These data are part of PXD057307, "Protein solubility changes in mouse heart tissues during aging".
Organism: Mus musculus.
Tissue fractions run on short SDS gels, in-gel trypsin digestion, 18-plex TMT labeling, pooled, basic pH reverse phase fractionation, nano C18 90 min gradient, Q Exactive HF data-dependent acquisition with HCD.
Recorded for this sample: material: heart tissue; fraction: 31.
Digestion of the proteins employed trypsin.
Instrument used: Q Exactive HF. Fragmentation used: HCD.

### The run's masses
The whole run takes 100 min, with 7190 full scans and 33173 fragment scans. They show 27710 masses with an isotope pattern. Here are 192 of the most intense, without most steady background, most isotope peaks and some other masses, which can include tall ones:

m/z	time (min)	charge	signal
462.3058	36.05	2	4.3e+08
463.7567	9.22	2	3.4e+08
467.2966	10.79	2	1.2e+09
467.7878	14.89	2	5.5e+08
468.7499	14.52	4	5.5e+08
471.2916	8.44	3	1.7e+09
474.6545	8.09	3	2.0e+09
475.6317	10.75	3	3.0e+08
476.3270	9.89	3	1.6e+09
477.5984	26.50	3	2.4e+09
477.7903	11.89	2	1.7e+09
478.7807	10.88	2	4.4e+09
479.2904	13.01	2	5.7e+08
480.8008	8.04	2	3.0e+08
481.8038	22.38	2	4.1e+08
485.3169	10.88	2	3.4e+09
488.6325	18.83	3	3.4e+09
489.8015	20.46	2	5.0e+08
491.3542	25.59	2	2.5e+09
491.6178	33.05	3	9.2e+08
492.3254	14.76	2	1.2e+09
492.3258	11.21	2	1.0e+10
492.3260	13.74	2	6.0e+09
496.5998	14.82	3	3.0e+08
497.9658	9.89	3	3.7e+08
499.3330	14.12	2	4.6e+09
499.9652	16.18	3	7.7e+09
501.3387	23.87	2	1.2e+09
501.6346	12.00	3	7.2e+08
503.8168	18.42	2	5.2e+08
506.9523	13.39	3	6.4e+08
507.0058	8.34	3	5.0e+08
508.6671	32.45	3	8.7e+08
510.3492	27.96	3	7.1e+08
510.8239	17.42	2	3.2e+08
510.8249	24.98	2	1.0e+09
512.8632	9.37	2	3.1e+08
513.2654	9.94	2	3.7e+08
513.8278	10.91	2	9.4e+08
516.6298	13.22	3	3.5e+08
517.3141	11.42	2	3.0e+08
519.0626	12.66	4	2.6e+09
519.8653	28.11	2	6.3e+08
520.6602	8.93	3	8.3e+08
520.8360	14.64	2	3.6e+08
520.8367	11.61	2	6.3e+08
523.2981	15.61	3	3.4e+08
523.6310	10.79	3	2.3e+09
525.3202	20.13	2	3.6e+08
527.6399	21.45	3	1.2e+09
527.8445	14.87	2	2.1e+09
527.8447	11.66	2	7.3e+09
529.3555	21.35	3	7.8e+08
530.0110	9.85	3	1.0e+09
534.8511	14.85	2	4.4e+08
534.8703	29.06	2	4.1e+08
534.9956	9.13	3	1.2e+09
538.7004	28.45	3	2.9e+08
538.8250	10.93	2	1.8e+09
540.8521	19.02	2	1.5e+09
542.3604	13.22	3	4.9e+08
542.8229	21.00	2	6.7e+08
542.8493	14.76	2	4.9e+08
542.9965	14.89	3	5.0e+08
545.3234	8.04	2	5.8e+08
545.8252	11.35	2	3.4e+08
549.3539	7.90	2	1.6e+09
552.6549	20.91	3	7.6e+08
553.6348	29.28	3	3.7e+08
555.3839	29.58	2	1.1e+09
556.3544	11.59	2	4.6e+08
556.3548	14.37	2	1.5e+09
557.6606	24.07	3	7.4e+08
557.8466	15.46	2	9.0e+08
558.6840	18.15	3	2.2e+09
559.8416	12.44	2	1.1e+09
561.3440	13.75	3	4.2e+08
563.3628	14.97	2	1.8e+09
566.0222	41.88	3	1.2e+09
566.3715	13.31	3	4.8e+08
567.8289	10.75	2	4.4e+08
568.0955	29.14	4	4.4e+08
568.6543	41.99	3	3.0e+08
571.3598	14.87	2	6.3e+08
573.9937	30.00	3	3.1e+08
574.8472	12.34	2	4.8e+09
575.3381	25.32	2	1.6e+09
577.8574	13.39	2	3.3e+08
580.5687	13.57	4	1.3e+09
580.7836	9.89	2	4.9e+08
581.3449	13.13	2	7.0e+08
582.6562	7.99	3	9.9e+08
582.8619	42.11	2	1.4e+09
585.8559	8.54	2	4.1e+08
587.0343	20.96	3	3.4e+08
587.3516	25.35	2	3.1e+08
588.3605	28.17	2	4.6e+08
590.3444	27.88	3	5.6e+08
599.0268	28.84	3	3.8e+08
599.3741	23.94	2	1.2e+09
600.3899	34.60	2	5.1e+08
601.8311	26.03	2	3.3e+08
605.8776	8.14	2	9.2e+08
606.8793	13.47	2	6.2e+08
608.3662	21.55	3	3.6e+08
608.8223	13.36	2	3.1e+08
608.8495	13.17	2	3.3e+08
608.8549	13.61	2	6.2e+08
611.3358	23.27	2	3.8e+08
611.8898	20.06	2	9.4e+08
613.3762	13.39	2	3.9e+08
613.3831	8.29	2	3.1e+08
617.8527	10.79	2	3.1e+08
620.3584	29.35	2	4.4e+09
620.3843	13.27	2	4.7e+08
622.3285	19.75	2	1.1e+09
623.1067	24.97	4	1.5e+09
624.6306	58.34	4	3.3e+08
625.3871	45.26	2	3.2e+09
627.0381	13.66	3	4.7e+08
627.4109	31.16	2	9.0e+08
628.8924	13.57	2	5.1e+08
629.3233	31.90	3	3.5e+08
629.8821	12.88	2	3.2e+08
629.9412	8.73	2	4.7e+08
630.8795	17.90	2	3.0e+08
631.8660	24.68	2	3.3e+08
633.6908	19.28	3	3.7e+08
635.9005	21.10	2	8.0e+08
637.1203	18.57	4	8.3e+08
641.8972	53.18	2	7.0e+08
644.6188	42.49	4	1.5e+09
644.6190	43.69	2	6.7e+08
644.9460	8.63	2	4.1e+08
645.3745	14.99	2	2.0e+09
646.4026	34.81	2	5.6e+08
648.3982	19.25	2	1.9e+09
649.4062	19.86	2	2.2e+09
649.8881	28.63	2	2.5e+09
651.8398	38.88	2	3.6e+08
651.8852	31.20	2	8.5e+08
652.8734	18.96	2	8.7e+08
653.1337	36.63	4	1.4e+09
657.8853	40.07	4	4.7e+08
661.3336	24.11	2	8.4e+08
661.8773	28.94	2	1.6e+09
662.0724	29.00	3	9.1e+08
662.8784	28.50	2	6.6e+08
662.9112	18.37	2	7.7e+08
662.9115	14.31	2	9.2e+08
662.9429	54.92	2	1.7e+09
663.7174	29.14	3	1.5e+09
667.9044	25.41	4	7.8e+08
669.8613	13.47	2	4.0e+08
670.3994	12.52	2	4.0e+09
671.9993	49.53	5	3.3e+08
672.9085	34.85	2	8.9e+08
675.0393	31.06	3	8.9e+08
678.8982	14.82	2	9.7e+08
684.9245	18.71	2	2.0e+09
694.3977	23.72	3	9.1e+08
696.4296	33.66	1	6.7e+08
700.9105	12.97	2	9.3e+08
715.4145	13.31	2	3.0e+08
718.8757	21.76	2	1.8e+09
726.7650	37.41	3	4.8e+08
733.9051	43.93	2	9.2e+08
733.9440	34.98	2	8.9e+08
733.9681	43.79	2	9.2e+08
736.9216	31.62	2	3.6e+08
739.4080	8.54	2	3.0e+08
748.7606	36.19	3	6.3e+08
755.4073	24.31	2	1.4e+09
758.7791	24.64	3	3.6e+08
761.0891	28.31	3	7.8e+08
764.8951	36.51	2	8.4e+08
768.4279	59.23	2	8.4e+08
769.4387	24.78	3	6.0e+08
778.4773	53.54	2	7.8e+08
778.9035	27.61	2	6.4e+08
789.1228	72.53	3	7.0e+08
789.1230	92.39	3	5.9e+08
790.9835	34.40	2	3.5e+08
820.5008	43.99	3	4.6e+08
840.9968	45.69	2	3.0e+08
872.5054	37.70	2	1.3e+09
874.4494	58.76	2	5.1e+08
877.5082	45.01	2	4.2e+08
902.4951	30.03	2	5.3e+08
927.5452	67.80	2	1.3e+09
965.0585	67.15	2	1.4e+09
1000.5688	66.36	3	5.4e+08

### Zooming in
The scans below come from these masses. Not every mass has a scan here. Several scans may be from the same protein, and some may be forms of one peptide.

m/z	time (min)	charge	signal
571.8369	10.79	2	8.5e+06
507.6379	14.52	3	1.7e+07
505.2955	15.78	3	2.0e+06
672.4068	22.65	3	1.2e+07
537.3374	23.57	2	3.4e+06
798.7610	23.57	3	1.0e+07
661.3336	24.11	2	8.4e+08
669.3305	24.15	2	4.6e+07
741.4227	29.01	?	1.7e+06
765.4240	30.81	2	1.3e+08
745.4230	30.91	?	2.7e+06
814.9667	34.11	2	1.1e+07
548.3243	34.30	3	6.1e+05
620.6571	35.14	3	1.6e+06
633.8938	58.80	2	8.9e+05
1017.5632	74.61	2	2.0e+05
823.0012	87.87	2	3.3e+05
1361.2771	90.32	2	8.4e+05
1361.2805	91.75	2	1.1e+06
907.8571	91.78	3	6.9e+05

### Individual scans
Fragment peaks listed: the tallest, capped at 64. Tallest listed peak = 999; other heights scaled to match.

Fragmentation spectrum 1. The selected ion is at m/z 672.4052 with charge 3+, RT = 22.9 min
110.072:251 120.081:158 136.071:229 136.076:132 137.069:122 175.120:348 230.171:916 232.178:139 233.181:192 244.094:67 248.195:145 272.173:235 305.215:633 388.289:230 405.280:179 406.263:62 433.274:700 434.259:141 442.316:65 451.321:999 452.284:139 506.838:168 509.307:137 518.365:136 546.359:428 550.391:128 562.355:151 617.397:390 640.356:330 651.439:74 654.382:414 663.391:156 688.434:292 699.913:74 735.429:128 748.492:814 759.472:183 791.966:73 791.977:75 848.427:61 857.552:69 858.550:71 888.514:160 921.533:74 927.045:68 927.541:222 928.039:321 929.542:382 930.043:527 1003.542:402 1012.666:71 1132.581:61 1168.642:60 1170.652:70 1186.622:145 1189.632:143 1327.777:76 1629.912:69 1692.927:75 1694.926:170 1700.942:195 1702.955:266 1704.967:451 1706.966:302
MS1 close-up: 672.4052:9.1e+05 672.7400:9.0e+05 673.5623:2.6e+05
Interpretation: [TMTpro]-QLAAAEDEK[TMTpro]K[TMTpro]
Probability correct: 0.99
Source protein: Protein bicaudal D homolog 2 (Bicd2, Q921C5) (or a close relative)
Matched peaks:
- cleaved tag, 305.215
- a1, 405.280
- b1, 433.274
- y2++, 442.316
- y1, 451.321
- y3++, 506.838
- a2, 518.365
- b2, 546.359
- b3, 617.397
- b4, 688.434
- y7++, 699.913
- y8++, 735.429
- b5, 759.472
- y9++, 791.966
- b6, 888.514
- b7, 1003.542
- y3, 1012.666
- b8, 1132.581
- y6, 1327.777

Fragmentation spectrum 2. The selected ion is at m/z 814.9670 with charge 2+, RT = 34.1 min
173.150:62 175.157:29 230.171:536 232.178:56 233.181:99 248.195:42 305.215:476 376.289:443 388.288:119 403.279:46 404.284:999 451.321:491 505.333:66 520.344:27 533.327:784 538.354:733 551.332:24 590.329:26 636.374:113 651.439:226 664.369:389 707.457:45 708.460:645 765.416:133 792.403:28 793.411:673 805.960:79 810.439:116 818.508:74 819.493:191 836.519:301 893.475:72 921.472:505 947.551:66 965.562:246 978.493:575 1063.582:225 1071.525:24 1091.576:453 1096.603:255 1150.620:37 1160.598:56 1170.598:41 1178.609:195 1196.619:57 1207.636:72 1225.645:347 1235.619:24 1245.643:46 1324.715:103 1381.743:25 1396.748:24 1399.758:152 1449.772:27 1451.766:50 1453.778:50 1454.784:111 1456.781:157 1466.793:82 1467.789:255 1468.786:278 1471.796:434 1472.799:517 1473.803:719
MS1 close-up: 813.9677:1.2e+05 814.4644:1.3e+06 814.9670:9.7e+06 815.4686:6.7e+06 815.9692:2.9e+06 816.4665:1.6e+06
Interpretation: [TMTpro]-VEMEQGLSK[TMTpro]
Probability correct: 0.99
Source protein: Hexokinase-2 (Hk2, O08528)
Matched peaks:
- cleaved tag, 305.215
- a1, 376.289
- b1, 404.284
- y1, 451.321
- a2, 505.333
- y2-H2O, 520.344
- b2, 533.327
- y2, 538.354
- a3, 636.374
- y3, 651.439
- b3, 664.369
- y4, 708.460
- a4, 765.416
- b4, 793.411
- precursor-H2O++, 805.960
- y5-H2O, 818.508
- y5-NH3, 819.493
- y5, 836.519
- a5, 893.475
- b5, 921.472
- y6-H2O, 947.551
- y6, 965.562
- b6, 978.493
- a7, 1063.582
- b7, 1091.576
- y7, 1096.603
- a8, 1150.620
- b8-H2O, 1160.598
- b8, 1178.609
- y8-H2O, 1207.636
- y8, 1225.645

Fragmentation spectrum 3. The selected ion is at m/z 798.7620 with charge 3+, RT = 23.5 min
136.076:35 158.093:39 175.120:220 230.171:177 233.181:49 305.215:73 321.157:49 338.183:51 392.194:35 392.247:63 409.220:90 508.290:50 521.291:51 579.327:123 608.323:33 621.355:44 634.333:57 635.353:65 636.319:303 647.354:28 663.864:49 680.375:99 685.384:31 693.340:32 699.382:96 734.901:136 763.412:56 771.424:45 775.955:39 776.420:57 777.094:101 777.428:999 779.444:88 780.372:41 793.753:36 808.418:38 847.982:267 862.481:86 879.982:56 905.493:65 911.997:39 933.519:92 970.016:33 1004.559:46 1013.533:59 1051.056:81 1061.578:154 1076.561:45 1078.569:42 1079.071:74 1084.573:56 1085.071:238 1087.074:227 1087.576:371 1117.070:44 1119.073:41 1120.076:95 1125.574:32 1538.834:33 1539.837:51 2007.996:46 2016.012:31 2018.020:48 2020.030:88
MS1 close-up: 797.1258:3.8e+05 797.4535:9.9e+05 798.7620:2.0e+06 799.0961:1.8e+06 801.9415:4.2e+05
Interpretation: [TMTpro]-SEDGSGK[TMTpro]GAAM[Oxidation]VTAVAYR
Probability correct: 0.99
Source protein: Hexokinase-2 (Hk2, O08528)
Matched peaks:
- imm. Y, 136.076
- y1-NH3, 158.093
- y1, 175.120
- cleaved tag, 305.215
- y2-NH3, 321.157
- y2, 338.183
- y3-NH3, 392.194
- b1, 392.247
- y3, 409.220
- y4, 508.290
- b2, 521.291
- y5, 579.327
- a3, 608.323
- b7++, 635.353
- b3, 636.319
- b8++, 663.864
- y6, 680.375
- b4, 693.340
- b9++, 699.382
- b10++, 734.901
- precursor-CH4SO+++, 777.428
- y7, 779.444
- b5, 780.372
- b11++, 808.418
- y15-CH4SO++, 847.982
- y8-CH4SO, 862.481
- y15++, 879.982
- y9-CH4SO, 933.519
- y10-CH4SO, 1004.559
- y11-CH4SO, 1061.578
- y11, 1125.574

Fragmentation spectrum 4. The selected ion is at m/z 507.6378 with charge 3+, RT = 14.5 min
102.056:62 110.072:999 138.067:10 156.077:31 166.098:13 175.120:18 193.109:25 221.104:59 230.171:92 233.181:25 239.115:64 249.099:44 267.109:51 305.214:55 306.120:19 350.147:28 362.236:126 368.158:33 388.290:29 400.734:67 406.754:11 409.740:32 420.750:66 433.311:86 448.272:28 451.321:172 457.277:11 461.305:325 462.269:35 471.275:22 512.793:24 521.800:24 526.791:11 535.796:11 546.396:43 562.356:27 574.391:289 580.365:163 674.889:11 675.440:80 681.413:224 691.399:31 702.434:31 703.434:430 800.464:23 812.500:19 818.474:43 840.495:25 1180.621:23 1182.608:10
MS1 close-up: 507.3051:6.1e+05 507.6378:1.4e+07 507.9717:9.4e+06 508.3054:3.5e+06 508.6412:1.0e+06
Interpretation: [TMTpro]-GVLEHTEK[TMTpro]
Probability correct: 0.99
Source protein: Synaptosomal-associated protein 29 (Snap29, Q9ERB0)
Matched peaks:
- imm. E, 102.056
- imm. H, 110.072
- int HT-H2O, 221.104
- int HT, 239.115
- int EH-H2O, 249.099
- int EH, 267.109
- cleaved tag, 305.214
- int EHT-H2O, 350.147
- b1, 362.236
- int EHT, 368.158
- y4-H2O++, 400.734
- y4++, 409.740
- b5++, 420.750
- a2, 433.311
- y1, 451.321
- b2, 461.305
- b6-H2O++, 462.269
- b6++, 471.275
- y6-H2O++, 521.800
- b7-H2O++, 526.791
- b7++, 535.796
- a3, 546.396
- y2-H2O, 562.356
- b3, 574.391
- y2, 580.365
- a4, 675.440
- y3, 681.413
- b4, 703.434
- y4-H2O, 800.464
- a5, 812.500
- y4, 818.474
- b5, 840.495

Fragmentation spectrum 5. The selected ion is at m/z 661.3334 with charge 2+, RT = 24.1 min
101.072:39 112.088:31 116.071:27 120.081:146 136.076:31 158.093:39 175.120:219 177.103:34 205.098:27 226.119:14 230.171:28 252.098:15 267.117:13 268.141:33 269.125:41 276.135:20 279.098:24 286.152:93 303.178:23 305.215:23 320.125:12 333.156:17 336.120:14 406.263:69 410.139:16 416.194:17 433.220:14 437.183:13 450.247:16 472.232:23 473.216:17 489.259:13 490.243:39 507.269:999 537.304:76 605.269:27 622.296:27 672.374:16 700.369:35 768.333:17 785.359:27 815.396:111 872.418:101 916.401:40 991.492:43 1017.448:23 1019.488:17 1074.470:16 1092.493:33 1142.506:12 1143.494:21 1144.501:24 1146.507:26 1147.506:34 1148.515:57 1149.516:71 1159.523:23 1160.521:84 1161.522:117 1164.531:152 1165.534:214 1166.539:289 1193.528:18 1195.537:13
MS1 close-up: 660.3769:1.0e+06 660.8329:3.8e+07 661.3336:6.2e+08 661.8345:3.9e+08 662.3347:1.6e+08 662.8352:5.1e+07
Interpretation: [TMTpro]-TMYDGFQR
Probability correct: 0.99
Source protein: Long-chain-fatty-acid--CoA ligase 1 (Acsl1, P41216)
Matched peaks:
- imm. Q, 101.072
- imm. R-NH3, 112.088
- imm. F, 120.081
- imm. Y, 136.076
- y1-NH3, 158.093
- y1, 175.120
- int GF-CO, 177.103
- int GF, 205.098
- int FQ, 276.135
- int YD, 279.098
- y2-NH3, 286.152
- y2, 303.178
- cleaved tag, 305.215
- int DGF, 320.125
- int GFQ, 333.156
- int YDG, 336.120
- b1, 406.263
- int MYD, 410.139
- y3-NH3, 433.220
- y3, 450.247
- y4-H2O, 489.259
- y4-NH3, 490.243
- y4, 507.269
- b2, 537.304
- y5-NH3, 605.269
- y5, 622.296
- a3, 672.374
- b3, 700.369
- y6-NH3, 768.333
- y6, 785.359
- b4, 815.396
- b5, 872.418
- y7, 916.401
- a6, 991.492
- b6, 1019.488

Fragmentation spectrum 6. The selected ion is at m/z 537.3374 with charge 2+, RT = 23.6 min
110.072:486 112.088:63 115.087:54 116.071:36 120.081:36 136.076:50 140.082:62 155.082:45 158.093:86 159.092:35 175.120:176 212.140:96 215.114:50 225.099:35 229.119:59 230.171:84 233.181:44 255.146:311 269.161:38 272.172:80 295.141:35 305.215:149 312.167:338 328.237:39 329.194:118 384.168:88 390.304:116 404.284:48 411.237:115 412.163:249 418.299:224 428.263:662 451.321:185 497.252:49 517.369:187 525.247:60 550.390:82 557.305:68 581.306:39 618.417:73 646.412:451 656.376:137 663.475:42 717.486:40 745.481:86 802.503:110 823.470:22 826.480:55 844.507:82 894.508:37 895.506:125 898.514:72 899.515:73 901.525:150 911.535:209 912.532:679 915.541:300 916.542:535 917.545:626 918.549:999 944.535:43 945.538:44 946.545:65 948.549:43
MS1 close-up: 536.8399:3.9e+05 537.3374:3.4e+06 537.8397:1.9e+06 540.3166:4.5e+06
Interpretation: [TMTpro]-IVEVGPR
Probability correct: 0.99
Source protein: 3-hydroxy-3-methylglutaryl-CoA lyase, cytoplasmic (Hmgcll1, Q8JZS7) (or a close relative)
Matched peaks:
- imm. R-NH3, 112.088
- y1-NH3, 158.093
- y1, 175.120
- y2-NH3, 255.146
- y2, 272.172
- cleaved tag, 305.215
- y3-NH3, 312.167
- y3, 329.194
- a1, 390.304
- y4-NH3, 411.237
- b1, 418.299
- y4, 428.263
- b2, 517.369
- y5, 557.305
- a3, 618.417
- b3, 646.412
- y6, 656.376
- a4, 717.486
- b4, 745.481
- b5, 802.503

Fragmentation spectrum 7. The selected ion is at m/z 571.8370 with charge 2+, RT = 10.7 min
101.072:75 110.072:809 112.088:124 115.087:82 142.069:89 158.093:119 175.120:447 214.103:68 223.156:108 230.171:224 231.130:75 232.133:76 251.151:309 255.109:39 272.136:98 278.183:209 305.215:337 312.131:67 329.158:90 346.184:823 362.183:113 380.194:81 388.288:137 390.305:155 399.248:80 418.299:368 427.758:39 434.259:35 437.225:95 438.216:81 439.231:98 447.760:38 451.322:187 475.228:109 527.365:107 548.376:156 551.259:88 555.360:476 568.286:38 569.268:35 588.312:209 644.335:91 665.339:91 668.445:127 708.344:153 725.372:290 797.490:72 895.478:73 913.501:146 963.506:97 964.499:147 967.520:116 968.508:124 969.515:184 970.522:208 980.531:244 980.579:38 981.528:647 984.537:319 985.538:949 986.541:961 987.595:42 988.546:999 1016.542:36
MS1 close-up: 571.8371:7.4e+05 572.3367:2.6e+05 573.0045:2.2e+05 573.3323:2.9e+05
Interpretation: [TMTpro]-LHLEGNR
Probability correct: 0.50
Also possible: [TMTpro]-IHLEGNR (0.50)
These differ only by I and L, which have the same mass.
Source protein: Protein sidekick-1 (Sdk1, Q3UH53)
Matched peaks (first sequence):
- imm. H, 110.072
- imm. R-NH3, 112.088
- y1-NH3, 158.093
- y1, 175.120
- y2-NH3, 272.136
- cleaved tag, 305.215
- y3-NH3, 329.158
- y3, 346.184
- int HLE-H2O, 362.183
- int HLE, 380.194
- a1, 390.305
- b4++, 399.248
- b1, 418.299
- b5++, 427.758
- y4, 475.228
- a2, 527.365
- b2, 555.360
- y5, 588.312
- b3, 668.445
- y6-NH3, 708.344
- y6, 725.372
- b4, 797.490

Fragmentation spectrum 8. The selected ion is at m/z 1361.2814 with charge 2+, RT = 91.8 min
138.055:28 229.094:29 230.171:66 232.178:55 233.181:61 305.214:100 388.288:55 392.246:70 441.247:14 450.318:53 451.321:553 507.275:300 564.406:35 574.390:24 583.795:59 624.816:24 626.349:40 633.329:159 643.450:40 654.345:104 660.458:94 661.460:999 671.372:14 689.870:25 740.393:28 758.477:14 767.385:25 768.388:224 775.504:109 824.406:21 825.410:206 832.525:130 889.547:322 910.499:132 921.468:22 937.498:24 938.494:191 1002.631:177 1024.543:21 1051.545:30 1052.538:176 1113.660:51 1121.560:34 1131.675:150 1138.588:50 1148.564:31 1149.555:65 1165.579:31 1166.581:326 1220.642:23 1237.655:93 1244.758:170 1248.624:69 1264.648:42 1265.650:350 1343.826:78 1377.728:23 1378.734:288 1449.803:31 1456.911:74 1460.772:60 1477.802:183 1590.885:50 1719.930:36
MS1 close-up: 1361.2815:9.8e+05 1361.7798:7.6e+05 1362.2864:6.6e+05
Interpretation: [TMTpro]-SDFNGLNNVLVIELGGNPLK[TMTpro]
Probability correct: 0.99
Source protein: Decorin (Dcn, P28654)
Matched peaks:
- int NN, 229.094
- cleaved tag, 305.214
- b1, 392.246
- int LNNV, 441.247
- y1, 451.321
- b2, 507.275
- y2, 564.406
- a3, 626.349
- y3-H2O, 643.450
- b3, 654.345
- y3, 661.460
- a4, 740.393
- y4-NH3, 758.477
- b4, 768.388
- y4, 775.504
- b5, 825.410
- y5, 832.525
- y6, 889.547
- a6, 910.499
- b6-NH3, 921.468
- b6, 938.494
- y7, 1002.631
- a7, 1024.543
- b7, 1052.538
- y8-H2O, 1113.660
- y8, 1131.675
- a8, 1138.588
- b8-H2O, 1148.564
- b8-NH3, 1149.555
- b8, 1166.581
- a9, 1237.655
- y9, 1244.758
- b9-NH3, 1248.624
- b9, 1265.650
- y10, 1343.826
- b10, 1378.734
- a11, 1449.803
- y11, 1456.911
- b11-NH3, 1460.772
- b11, 1477.802
- b12, 1590.885
- b13, 1719.930

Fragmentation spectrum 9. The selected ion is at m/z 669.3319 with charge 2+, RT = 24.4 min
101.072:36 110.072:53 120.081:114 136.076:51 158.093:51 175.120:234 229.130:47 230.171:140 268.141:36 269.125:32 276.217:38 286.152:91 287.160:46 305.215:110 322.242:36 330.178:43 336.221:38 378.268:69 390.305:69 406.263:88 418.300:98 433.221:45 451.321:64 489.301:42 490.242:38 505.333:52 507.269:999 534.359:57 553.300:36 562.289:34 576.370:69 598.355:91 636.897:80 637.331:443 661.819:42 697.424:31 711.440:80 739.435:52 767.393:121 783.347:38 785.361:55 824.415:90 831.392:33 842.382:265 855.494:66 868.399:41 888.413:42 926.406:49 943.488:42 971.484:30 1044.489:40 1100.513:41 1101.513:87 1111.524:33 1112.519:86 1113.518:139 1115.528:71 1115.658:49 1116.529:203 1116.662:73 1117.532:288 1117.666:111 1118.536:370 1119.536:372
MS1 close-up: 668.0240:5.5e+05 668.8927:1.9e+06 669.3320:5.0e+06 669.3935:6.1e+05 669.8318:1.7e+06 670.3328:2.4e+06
Compared with scan 5, this peptide measures about 16.00 Da heavier. The peaks in common include scan 5's b1, y1, y4 and y6. Moved by the same mass: scan 5's b2 to 553.300, b4 to 831.392, b5 to 888.413.
Interpretation: [TMTpro]-TM[Oxidation]YDGFQR
Probability correct: 0.99
Source protein: Long-chain-fatty-acid--CoA ligase 1 (Acsl1, P41216)
Matched peaks:
- imm. Q, 101.072
- imm. F, 120.081
- imm. Y, 136.076
- y1-NH3, 158.093
- y1, 175.120
- y2-NH3, 286.152
- cleaved tag, 305.215
- a1, 378.268
- b1, 406.263
- y3-NH3, 433.221
- b2-CH4SO, 489.301
- y4-NH3, 490.242
- y4, 507.269
- b2, 553.300
- precursor-CH4SO++, 637.331
- b4-CH4SO, 767.393
- y6, 785.361
- b5-CH4SO, 824.415
- b4, 831.392
- y7-CH4SO, 868.399
- b5, 888.413
- b6-CH4SO, 971.484

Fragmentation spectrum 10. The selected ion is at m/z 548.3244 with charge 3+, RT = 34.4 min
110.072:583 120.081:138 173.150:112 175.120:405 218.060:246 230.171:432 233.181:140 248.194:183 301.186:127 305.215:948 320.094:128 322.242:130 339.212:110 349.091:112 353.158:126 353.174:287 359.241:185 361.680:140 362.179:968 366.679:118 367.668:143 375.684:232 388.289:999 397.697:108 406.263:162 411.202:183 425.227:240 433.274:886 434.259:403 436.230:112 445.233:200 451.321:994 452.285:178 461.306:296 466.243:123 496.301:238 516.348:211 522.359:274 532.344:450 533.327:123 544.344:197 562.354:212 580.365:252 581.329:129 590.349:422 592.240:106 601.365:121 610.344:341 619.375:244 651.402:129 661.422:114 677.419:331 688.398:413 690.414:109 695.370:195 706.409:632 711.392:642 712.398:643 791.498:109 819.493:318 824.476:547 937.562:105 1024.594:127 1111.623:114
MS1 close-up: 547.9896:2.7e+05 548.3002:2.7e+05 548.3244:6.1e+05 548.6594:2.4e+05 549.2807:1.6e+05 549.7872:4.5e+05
Interpretation: [TMTpro]-QVSSLLTNHLAR
Probability correct: 0.99
Source protein: HECT domain E3 ubiquitin protein ligase 4 (Hectd4, E9Q2E4)
Matched peaks:
- imm. H, 110.072
- y1, 175.120
- cleaved tag, 305.215
- int TNH, 353.158
- y3, 359.241
- b1, 433.274
- int NHLA, 436.230
- int LTNH, 466.243
- y4, 496.301
- b2, 532.344
- b3-H2O, 601.365
- y5, 610.344
- b3, 619.375
- b4-H2O, 688.398
- b4, 706.409
- y6, 711.392
- a5, 791.498
- b5, 819.493
- y7, 824.476
- y8, 937.562
- y9, 1024.594
- y10, 1111.623

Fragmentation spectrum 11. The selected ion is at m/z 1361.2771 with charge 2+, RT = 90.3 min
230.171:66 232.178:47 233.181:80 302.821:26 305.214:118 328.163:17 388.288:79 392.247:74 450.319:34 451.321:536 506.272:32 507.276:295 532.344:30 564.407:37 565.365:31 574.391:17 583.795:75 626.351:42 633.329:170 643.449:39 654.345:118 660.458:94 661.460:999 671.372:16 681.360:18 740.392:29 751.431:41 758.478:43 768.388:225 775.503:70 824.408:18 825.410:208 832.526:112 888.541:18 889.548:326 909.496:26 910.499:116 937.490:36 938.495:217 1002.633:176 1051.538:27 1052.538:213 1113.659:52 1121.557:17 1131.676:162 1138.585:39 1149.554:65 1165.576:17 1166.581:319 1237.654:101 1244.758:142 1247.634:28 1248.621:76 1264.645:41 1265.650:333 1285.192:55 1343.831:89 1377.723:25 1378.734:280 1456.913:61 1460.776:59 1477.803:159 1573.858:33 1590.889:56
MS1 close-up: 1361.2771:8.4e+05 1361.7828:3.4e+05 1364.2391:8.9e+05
The same precursor as scan 8. The peaks in common include that scan's y4, y5, y6, y7, y8, y9, y10 and y11.
Interpretation: [TMTpro]-SDFNGLNNVLVIELGGNPLK[TMTpro]
Probability correct: 0.99
Source protein: Decorin (Dcn, P28654)
Matched peaks:
- cleaved tag, 305.214
- int NNV, 328.163
- b1, 392.247
- y1, 451.321
- b2, 507.276
- y2, 564.407
- a3, 626.351
- y3-H2O, 643.449
- b3, 654.345
- y3, 661.460
- a4, 740.392
- y4-NH3, 758.478
- b4, 768.388
- y4, 775.503
- b5, 825.410
- y5, 832.526
- y6, 889.548
- a6, 910.499
- b6, 938.495
- y7, 1002.633
- b7, 1052.538
- y8-H2O, 1113.659
- y8, 1131.676
- a8, 1138.585
- b8-NH3, 1149.554
- b8, 1166.581
- a9, 1237.654
- y9, 1244.758
- b9-H2O, 1247.634
- b9-NH3, 1248.621
- b9, 1265.650
- y10, 1343.831
- b10, 1378.734
- y11, 1456.913
- b11-NH3, 1460.776
- b11, 1477.803
- b12-NH3, 1573.858
- b12, 1590.889

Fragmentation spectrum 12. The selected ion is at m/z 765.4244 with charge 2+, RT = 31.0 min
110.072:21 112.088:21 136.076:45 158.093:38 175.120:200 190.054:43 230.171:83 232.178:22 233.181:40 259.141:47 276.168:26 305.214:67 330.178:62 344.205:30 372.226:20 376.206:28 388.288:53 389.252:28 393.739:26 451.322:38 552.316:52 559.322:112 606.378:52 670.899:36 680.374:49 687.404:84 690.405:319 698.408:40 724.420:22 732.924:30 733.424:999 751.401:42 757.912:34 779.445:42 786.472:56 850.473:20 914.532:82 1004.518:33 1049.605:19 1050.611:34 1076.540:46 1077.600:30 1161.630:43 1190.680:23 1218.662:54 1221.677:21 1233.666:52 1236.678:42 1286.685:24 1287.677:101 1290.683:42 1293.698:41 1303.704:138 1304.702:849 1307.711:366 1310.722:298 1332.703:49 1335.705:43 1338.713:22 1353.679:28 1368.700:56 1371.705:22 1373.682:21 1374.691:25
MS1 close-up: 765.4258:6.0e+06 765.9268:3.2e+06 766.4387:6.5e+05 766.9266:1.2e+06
Interpretation: [Acetyl]-M[Oxidation]EK[TMTpro]VQYLTR
Probability correct: 0.90
Source protein: Phospholamban (Pln, P61014)
Matched peaks:
- imm. R-NH3, 112.088
- imm. Y, 136.076
- y1-NH3, 158.093
- y1, 175.120
- b1, 190.054
- y2-NH3, 259.141
- y2, 276.168
- cleaved tag, 305.214
- y3-NH3, 372.226
- y3, 389.252
- y4, 552.316
- y7++, 606.378
- y8++, 670.899
- y5, 680.374
- b3-CH4SO, 687.404
- precursor-CH4SO++, 733.424
- b3, 751.401
- y6, 779.445
- b4-CH4SO, 786.472
- b4, 850.473
- b5-CH4SO, 914.532
- b6-CH4SO, 1077.600
- b7-CH4SO, 1190.680
- b7-H2O, 1236.678

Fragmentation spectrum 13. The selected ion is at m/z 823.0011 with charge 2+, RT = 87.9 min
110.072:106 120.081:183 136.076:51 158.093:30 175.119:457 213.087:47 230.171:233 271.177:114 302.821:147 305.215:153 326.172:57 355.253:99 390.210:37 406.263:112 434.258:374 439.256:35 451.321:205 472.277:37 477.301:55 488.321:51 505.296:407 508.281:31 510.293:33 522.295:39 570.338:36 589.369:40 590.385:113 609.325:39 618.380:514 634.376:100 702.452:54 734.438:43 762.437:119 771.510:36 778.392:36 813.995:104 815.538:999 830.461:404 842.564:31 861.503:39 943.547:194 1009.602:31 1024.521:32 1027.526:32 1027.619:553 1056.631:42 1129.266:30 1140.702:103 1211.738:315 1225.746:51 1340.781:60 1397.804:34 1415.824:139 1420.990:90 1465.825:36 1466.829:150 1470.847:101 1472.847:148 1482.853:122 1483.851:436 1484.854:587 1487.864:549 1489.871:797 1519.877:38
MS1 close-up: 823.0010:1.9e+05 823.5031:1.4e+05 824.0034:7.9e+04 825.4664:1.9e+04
Interpretation: [TMTpro]-EALPDILTSIIR
Probability correct: 0.99
Source protein: Lon protease homolog 2, peroxisomal (Lonp2, Q9DBN5)
Matched peaks:
- y1-NH3, 158.093
- y1, 175.119
- int PD, 213.087
- y2-NH3, 271.177
- cleaved tag, 305.215
- int LPD, 326.172
- a1, 406.263
- b1, 434.258
- int LPDI, 439.256
- a2, 477.301
- y4, 488.321
- b2, 505.296
- y5, 589.369
- a3, 590.385
- b3, 618.380
- y6, 702.452
- precursor-H2O++, 813.995
- y7, 815.538
- b5, 830.461
- b6, 943.547
- y9-H2O, 1009.602
- y9, 1027.619
- b7, 1056.631
- y10, 1140.702
- y11, 1211.738

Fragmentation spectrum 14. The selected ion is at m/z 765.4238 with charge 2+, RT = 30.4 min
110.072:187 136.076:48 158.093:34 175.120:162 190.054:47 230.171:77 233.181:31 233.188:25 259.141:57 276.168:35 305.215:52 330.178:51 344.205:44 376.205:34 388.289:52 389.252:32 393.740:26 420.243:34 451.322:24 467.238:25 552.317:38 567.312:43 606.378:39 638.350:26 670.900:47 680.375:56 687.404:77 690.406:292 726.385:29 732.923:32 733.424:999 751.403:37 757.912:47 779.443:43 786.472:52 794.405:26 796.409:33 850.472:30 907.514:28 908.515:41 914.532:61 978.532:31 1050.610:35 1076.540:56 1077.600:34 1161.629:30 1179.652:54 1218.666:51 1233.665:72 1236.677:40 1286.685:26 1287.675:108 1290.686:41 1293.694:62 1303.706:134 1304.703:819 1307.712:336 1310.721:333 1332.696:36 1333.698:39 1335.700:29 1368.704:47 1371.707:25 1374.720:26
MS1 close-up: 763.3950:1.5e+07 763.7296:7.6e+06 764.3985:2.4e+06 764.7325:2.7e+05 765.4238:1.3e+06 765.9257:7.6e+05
The same precursor as scan 12. Shared peaks include that scan's y1, y2, y3, y4, y5, y6, y7++ and y8++.
Interpretation: [Acetyl]-M[Oxidation]EK[TMTpro]VQYLTR
Probability correct: 0.90
Source protein: Phospholamban (Pln, P61014)
Matched peaks:
- imm. Y, 136.076
- y1-NH3, 158.093
- y1, 175.120
- b1, 190.054
- y2-NH3, 259.141
- y2, 276.168
- cleaved tag, 305.215
- y3, 389.252
- y4, 552.317
- y7++, 606.378
- y8++, 670.900
- y5, 680.375
- b3-CH4SO, 687.404
- precursor-CH4SO++, 733.424
- b3, 751.403
- y6, 779.443
- b4-CH4SO, 786.472
- b4, 850.472
- b5-CH4SO, 914.532
- b5, 978.532
- b6-CH4SO, 1077.600
- b7-H2O, 1236.677

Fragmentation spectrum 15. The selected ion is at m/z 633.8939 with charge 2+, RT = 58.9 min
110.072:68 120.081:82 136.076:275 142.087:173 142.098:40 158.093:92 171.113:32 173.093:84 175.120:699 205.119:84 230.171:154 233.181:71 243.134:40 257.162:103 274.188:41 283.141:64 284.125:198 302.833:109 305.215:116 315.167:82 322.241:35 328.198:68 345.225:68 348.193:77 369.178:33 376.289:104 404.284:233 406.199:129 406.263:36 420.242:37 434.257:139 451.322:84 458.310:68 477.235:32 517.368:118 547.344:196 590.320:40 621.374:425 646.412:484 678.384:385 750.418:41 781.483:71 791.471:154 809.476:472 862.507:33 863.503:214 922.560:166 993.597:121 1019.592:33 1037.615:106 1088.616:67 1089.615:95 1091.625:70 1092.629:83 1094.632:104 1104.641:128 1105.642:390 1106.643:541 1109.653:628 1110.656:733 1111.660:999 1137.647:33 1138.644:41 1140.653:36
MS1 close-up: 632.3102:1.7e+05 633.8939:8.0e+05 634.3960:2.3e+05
Interpretation: [TMTpro]-VLEYLAVR
Probability correct: 0.99
Source protein: Lon protease homolog 2, peroxisomal (Lonp2, Q9DBN5)
Matched peaks:
- imm. Y, 136.076
- y1-NH3, 158.093
- y1, 175.120
- y2-NH3, 257.162
- y2, 274.188
- cleaved tag, 305.215
- y3-NH3, 328.198
- y3, 345.225
- int YLA, 348.193
- a1, 376.289
- b1, 404.284
- int LEY, 406.199
- y4, 458.310
- int EYLA, 477.235
- b2, 517.368
- y5, 621.374
- b3, 646.412
- y6, 750.418
- a4, 781.483
- b4-H2O, 791.471
- b4, 809.476
- y7, 863.503
- b5, 922.560
- b6, 993.597

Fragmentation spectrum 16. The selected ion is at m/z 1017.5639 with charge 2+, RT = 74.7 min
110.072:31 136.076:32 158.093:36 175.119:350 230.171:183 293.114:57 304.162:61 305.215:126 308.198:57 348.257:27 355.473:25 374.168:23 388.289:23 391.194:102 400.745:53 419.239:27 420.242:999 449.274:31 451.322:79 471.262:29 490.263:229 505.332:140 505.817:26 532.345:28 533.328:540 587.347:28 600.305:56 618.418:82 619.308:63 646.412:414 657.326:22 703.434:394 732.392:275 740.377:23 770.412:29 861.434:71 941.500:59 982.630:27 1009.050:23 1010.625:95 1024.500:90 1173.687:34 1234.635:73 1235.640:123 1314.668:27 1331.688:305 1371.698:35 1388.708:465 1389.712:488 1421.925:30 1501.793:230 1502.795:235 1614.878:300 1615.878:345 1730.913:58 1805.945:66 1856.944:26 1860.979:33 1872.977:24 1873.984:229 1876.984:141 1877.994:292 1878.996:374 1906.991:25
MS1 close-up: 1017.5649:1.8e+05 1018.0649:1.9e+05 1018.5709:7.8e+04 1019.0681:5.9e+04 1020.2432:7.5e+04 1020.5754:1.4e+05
Interpretation: [TMTpro]-DILGPPLYELEVSER
Probability correct: 0.99
Source protein: Lon protease homolog 2, peroxisomal (Lonp2, Q9DBN5)
Matched peaks:
- imm. Y, 136.076
- y1-NH3, 158.093
- y1, 175.119
- int YE, 293.114
- y2, 304.162
- cleaved tag, 305.215
- int PPL, 308.198
- y3-NH3, 374.168
- y3, 391.194
- b1, 420.242
- int PPLY, 471.262
- y4, 490.263
- a2, 505.332
- b2, 533.328
- int PPLYE, 600.305
- a3, 618.418
- y5, 619.308
- b3, 646.412
- b4, 703.434
- y6, 732.392
- y7, 861.434
- a7, 982.630
- precursor-NH3++, 1009.050
- b7, 1010.625
- y8, 1024.500
- b8, 1173.687
- y10, 1234.635
- y11-NH3, 1314.668
- y11, 1331.688
- y12, 1388.708
- y12 13C, 1389.712
- y13, 1501.793
- y13 13C, 1502.795
- y14, 1614.878
- y14 13C, 1615.878

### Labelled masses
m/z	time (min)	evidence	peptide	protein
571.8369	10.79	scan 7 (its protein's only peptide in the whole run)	[TMTpro]-LHLEGNR (I or L uncertain)	Sdk1 (rests on one peptide)
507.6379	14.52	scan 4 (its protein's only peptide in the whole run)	[TMTpro]-GVLEHTEK[TMTpro]	Snap29 (rests on one peptide)
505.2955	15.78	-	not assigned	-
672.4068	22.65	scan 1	[TMTpro]-QLAAAEDEK[TMTpro]K[TMTpro]	Bicd2 (or a close relative)
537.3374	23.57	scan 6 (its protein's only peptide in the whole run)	[TMTpro]-IVEVGPR	Hmgcll1 (or a close relative) (rests on one peptide)
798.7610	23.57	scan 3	[TMTpro]-SEDGSGK[TMTpro]GAAM[Oxidation]VTAVAYR	Hk2
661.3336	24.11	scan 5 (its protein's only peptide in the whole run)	[TMTpro]-TMYDGFQR	Acsl1 (rests on one peptide)
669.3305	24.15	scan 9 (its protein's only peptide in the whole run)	[TMTpro]-TM[Oxidation]YDGFQR	Acsl1 (rests on one peptide)
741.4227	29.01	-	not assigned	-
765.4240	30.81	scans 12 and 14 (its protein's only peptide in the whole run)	[Acetyl]-M[Oxidation]EK[TMTpro]VQYLTR	Pln (rests on one peptide)
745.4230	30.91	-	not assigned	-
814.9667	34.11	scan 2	[TMTpro]-VEMEQGLSK[TMTpro]	Hk2
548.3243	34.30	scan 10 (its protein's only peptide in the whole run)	[TMTpro]-QVSSLLTNHLAR	Hectd4 (rests on one peptide)
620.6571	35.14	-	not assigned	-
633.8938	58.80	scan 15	[TMTpro]-VLEYLAVR	Lonp2
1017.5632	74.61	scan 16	[TMTpro]-DILGPPLYELEVSER	Lonp2
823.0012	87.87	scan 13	[TMTpro]-EALPDILTSIIR	Lonp2
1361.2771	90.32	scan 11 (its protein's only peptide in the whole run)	[TMTpro]-SDFNGLNNVLVIELGGNPLK[TMTpro]	Dcn (rests on one peptide)
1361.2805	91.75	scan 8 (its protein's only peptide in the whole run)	[TMTpro]-SDFNGLNNVLVIELGGNPLK[TMTpro]	Dcn (rests on one peptide)
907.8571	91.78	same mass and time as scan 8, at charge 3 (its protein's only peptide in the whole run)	[TMTpro]-SDFNGLNNVLVIELGGNPLK[TMTpro]	Dcn (rests on one peptide)

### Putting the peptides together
- Scans 2 and 3: 2 peptides of Hexokinase-2 (Hk2, O08528). These scans cover residues 445-462 and 493-501 of its 917 residues.
- Scans 13, 15 and 16: 3 peptides of Lon protease homolog 2, peroxisomal (Lonp2, Q9DBN5). These scans cover residues 181-192, 353-360 and 636-650 of its 852 residues.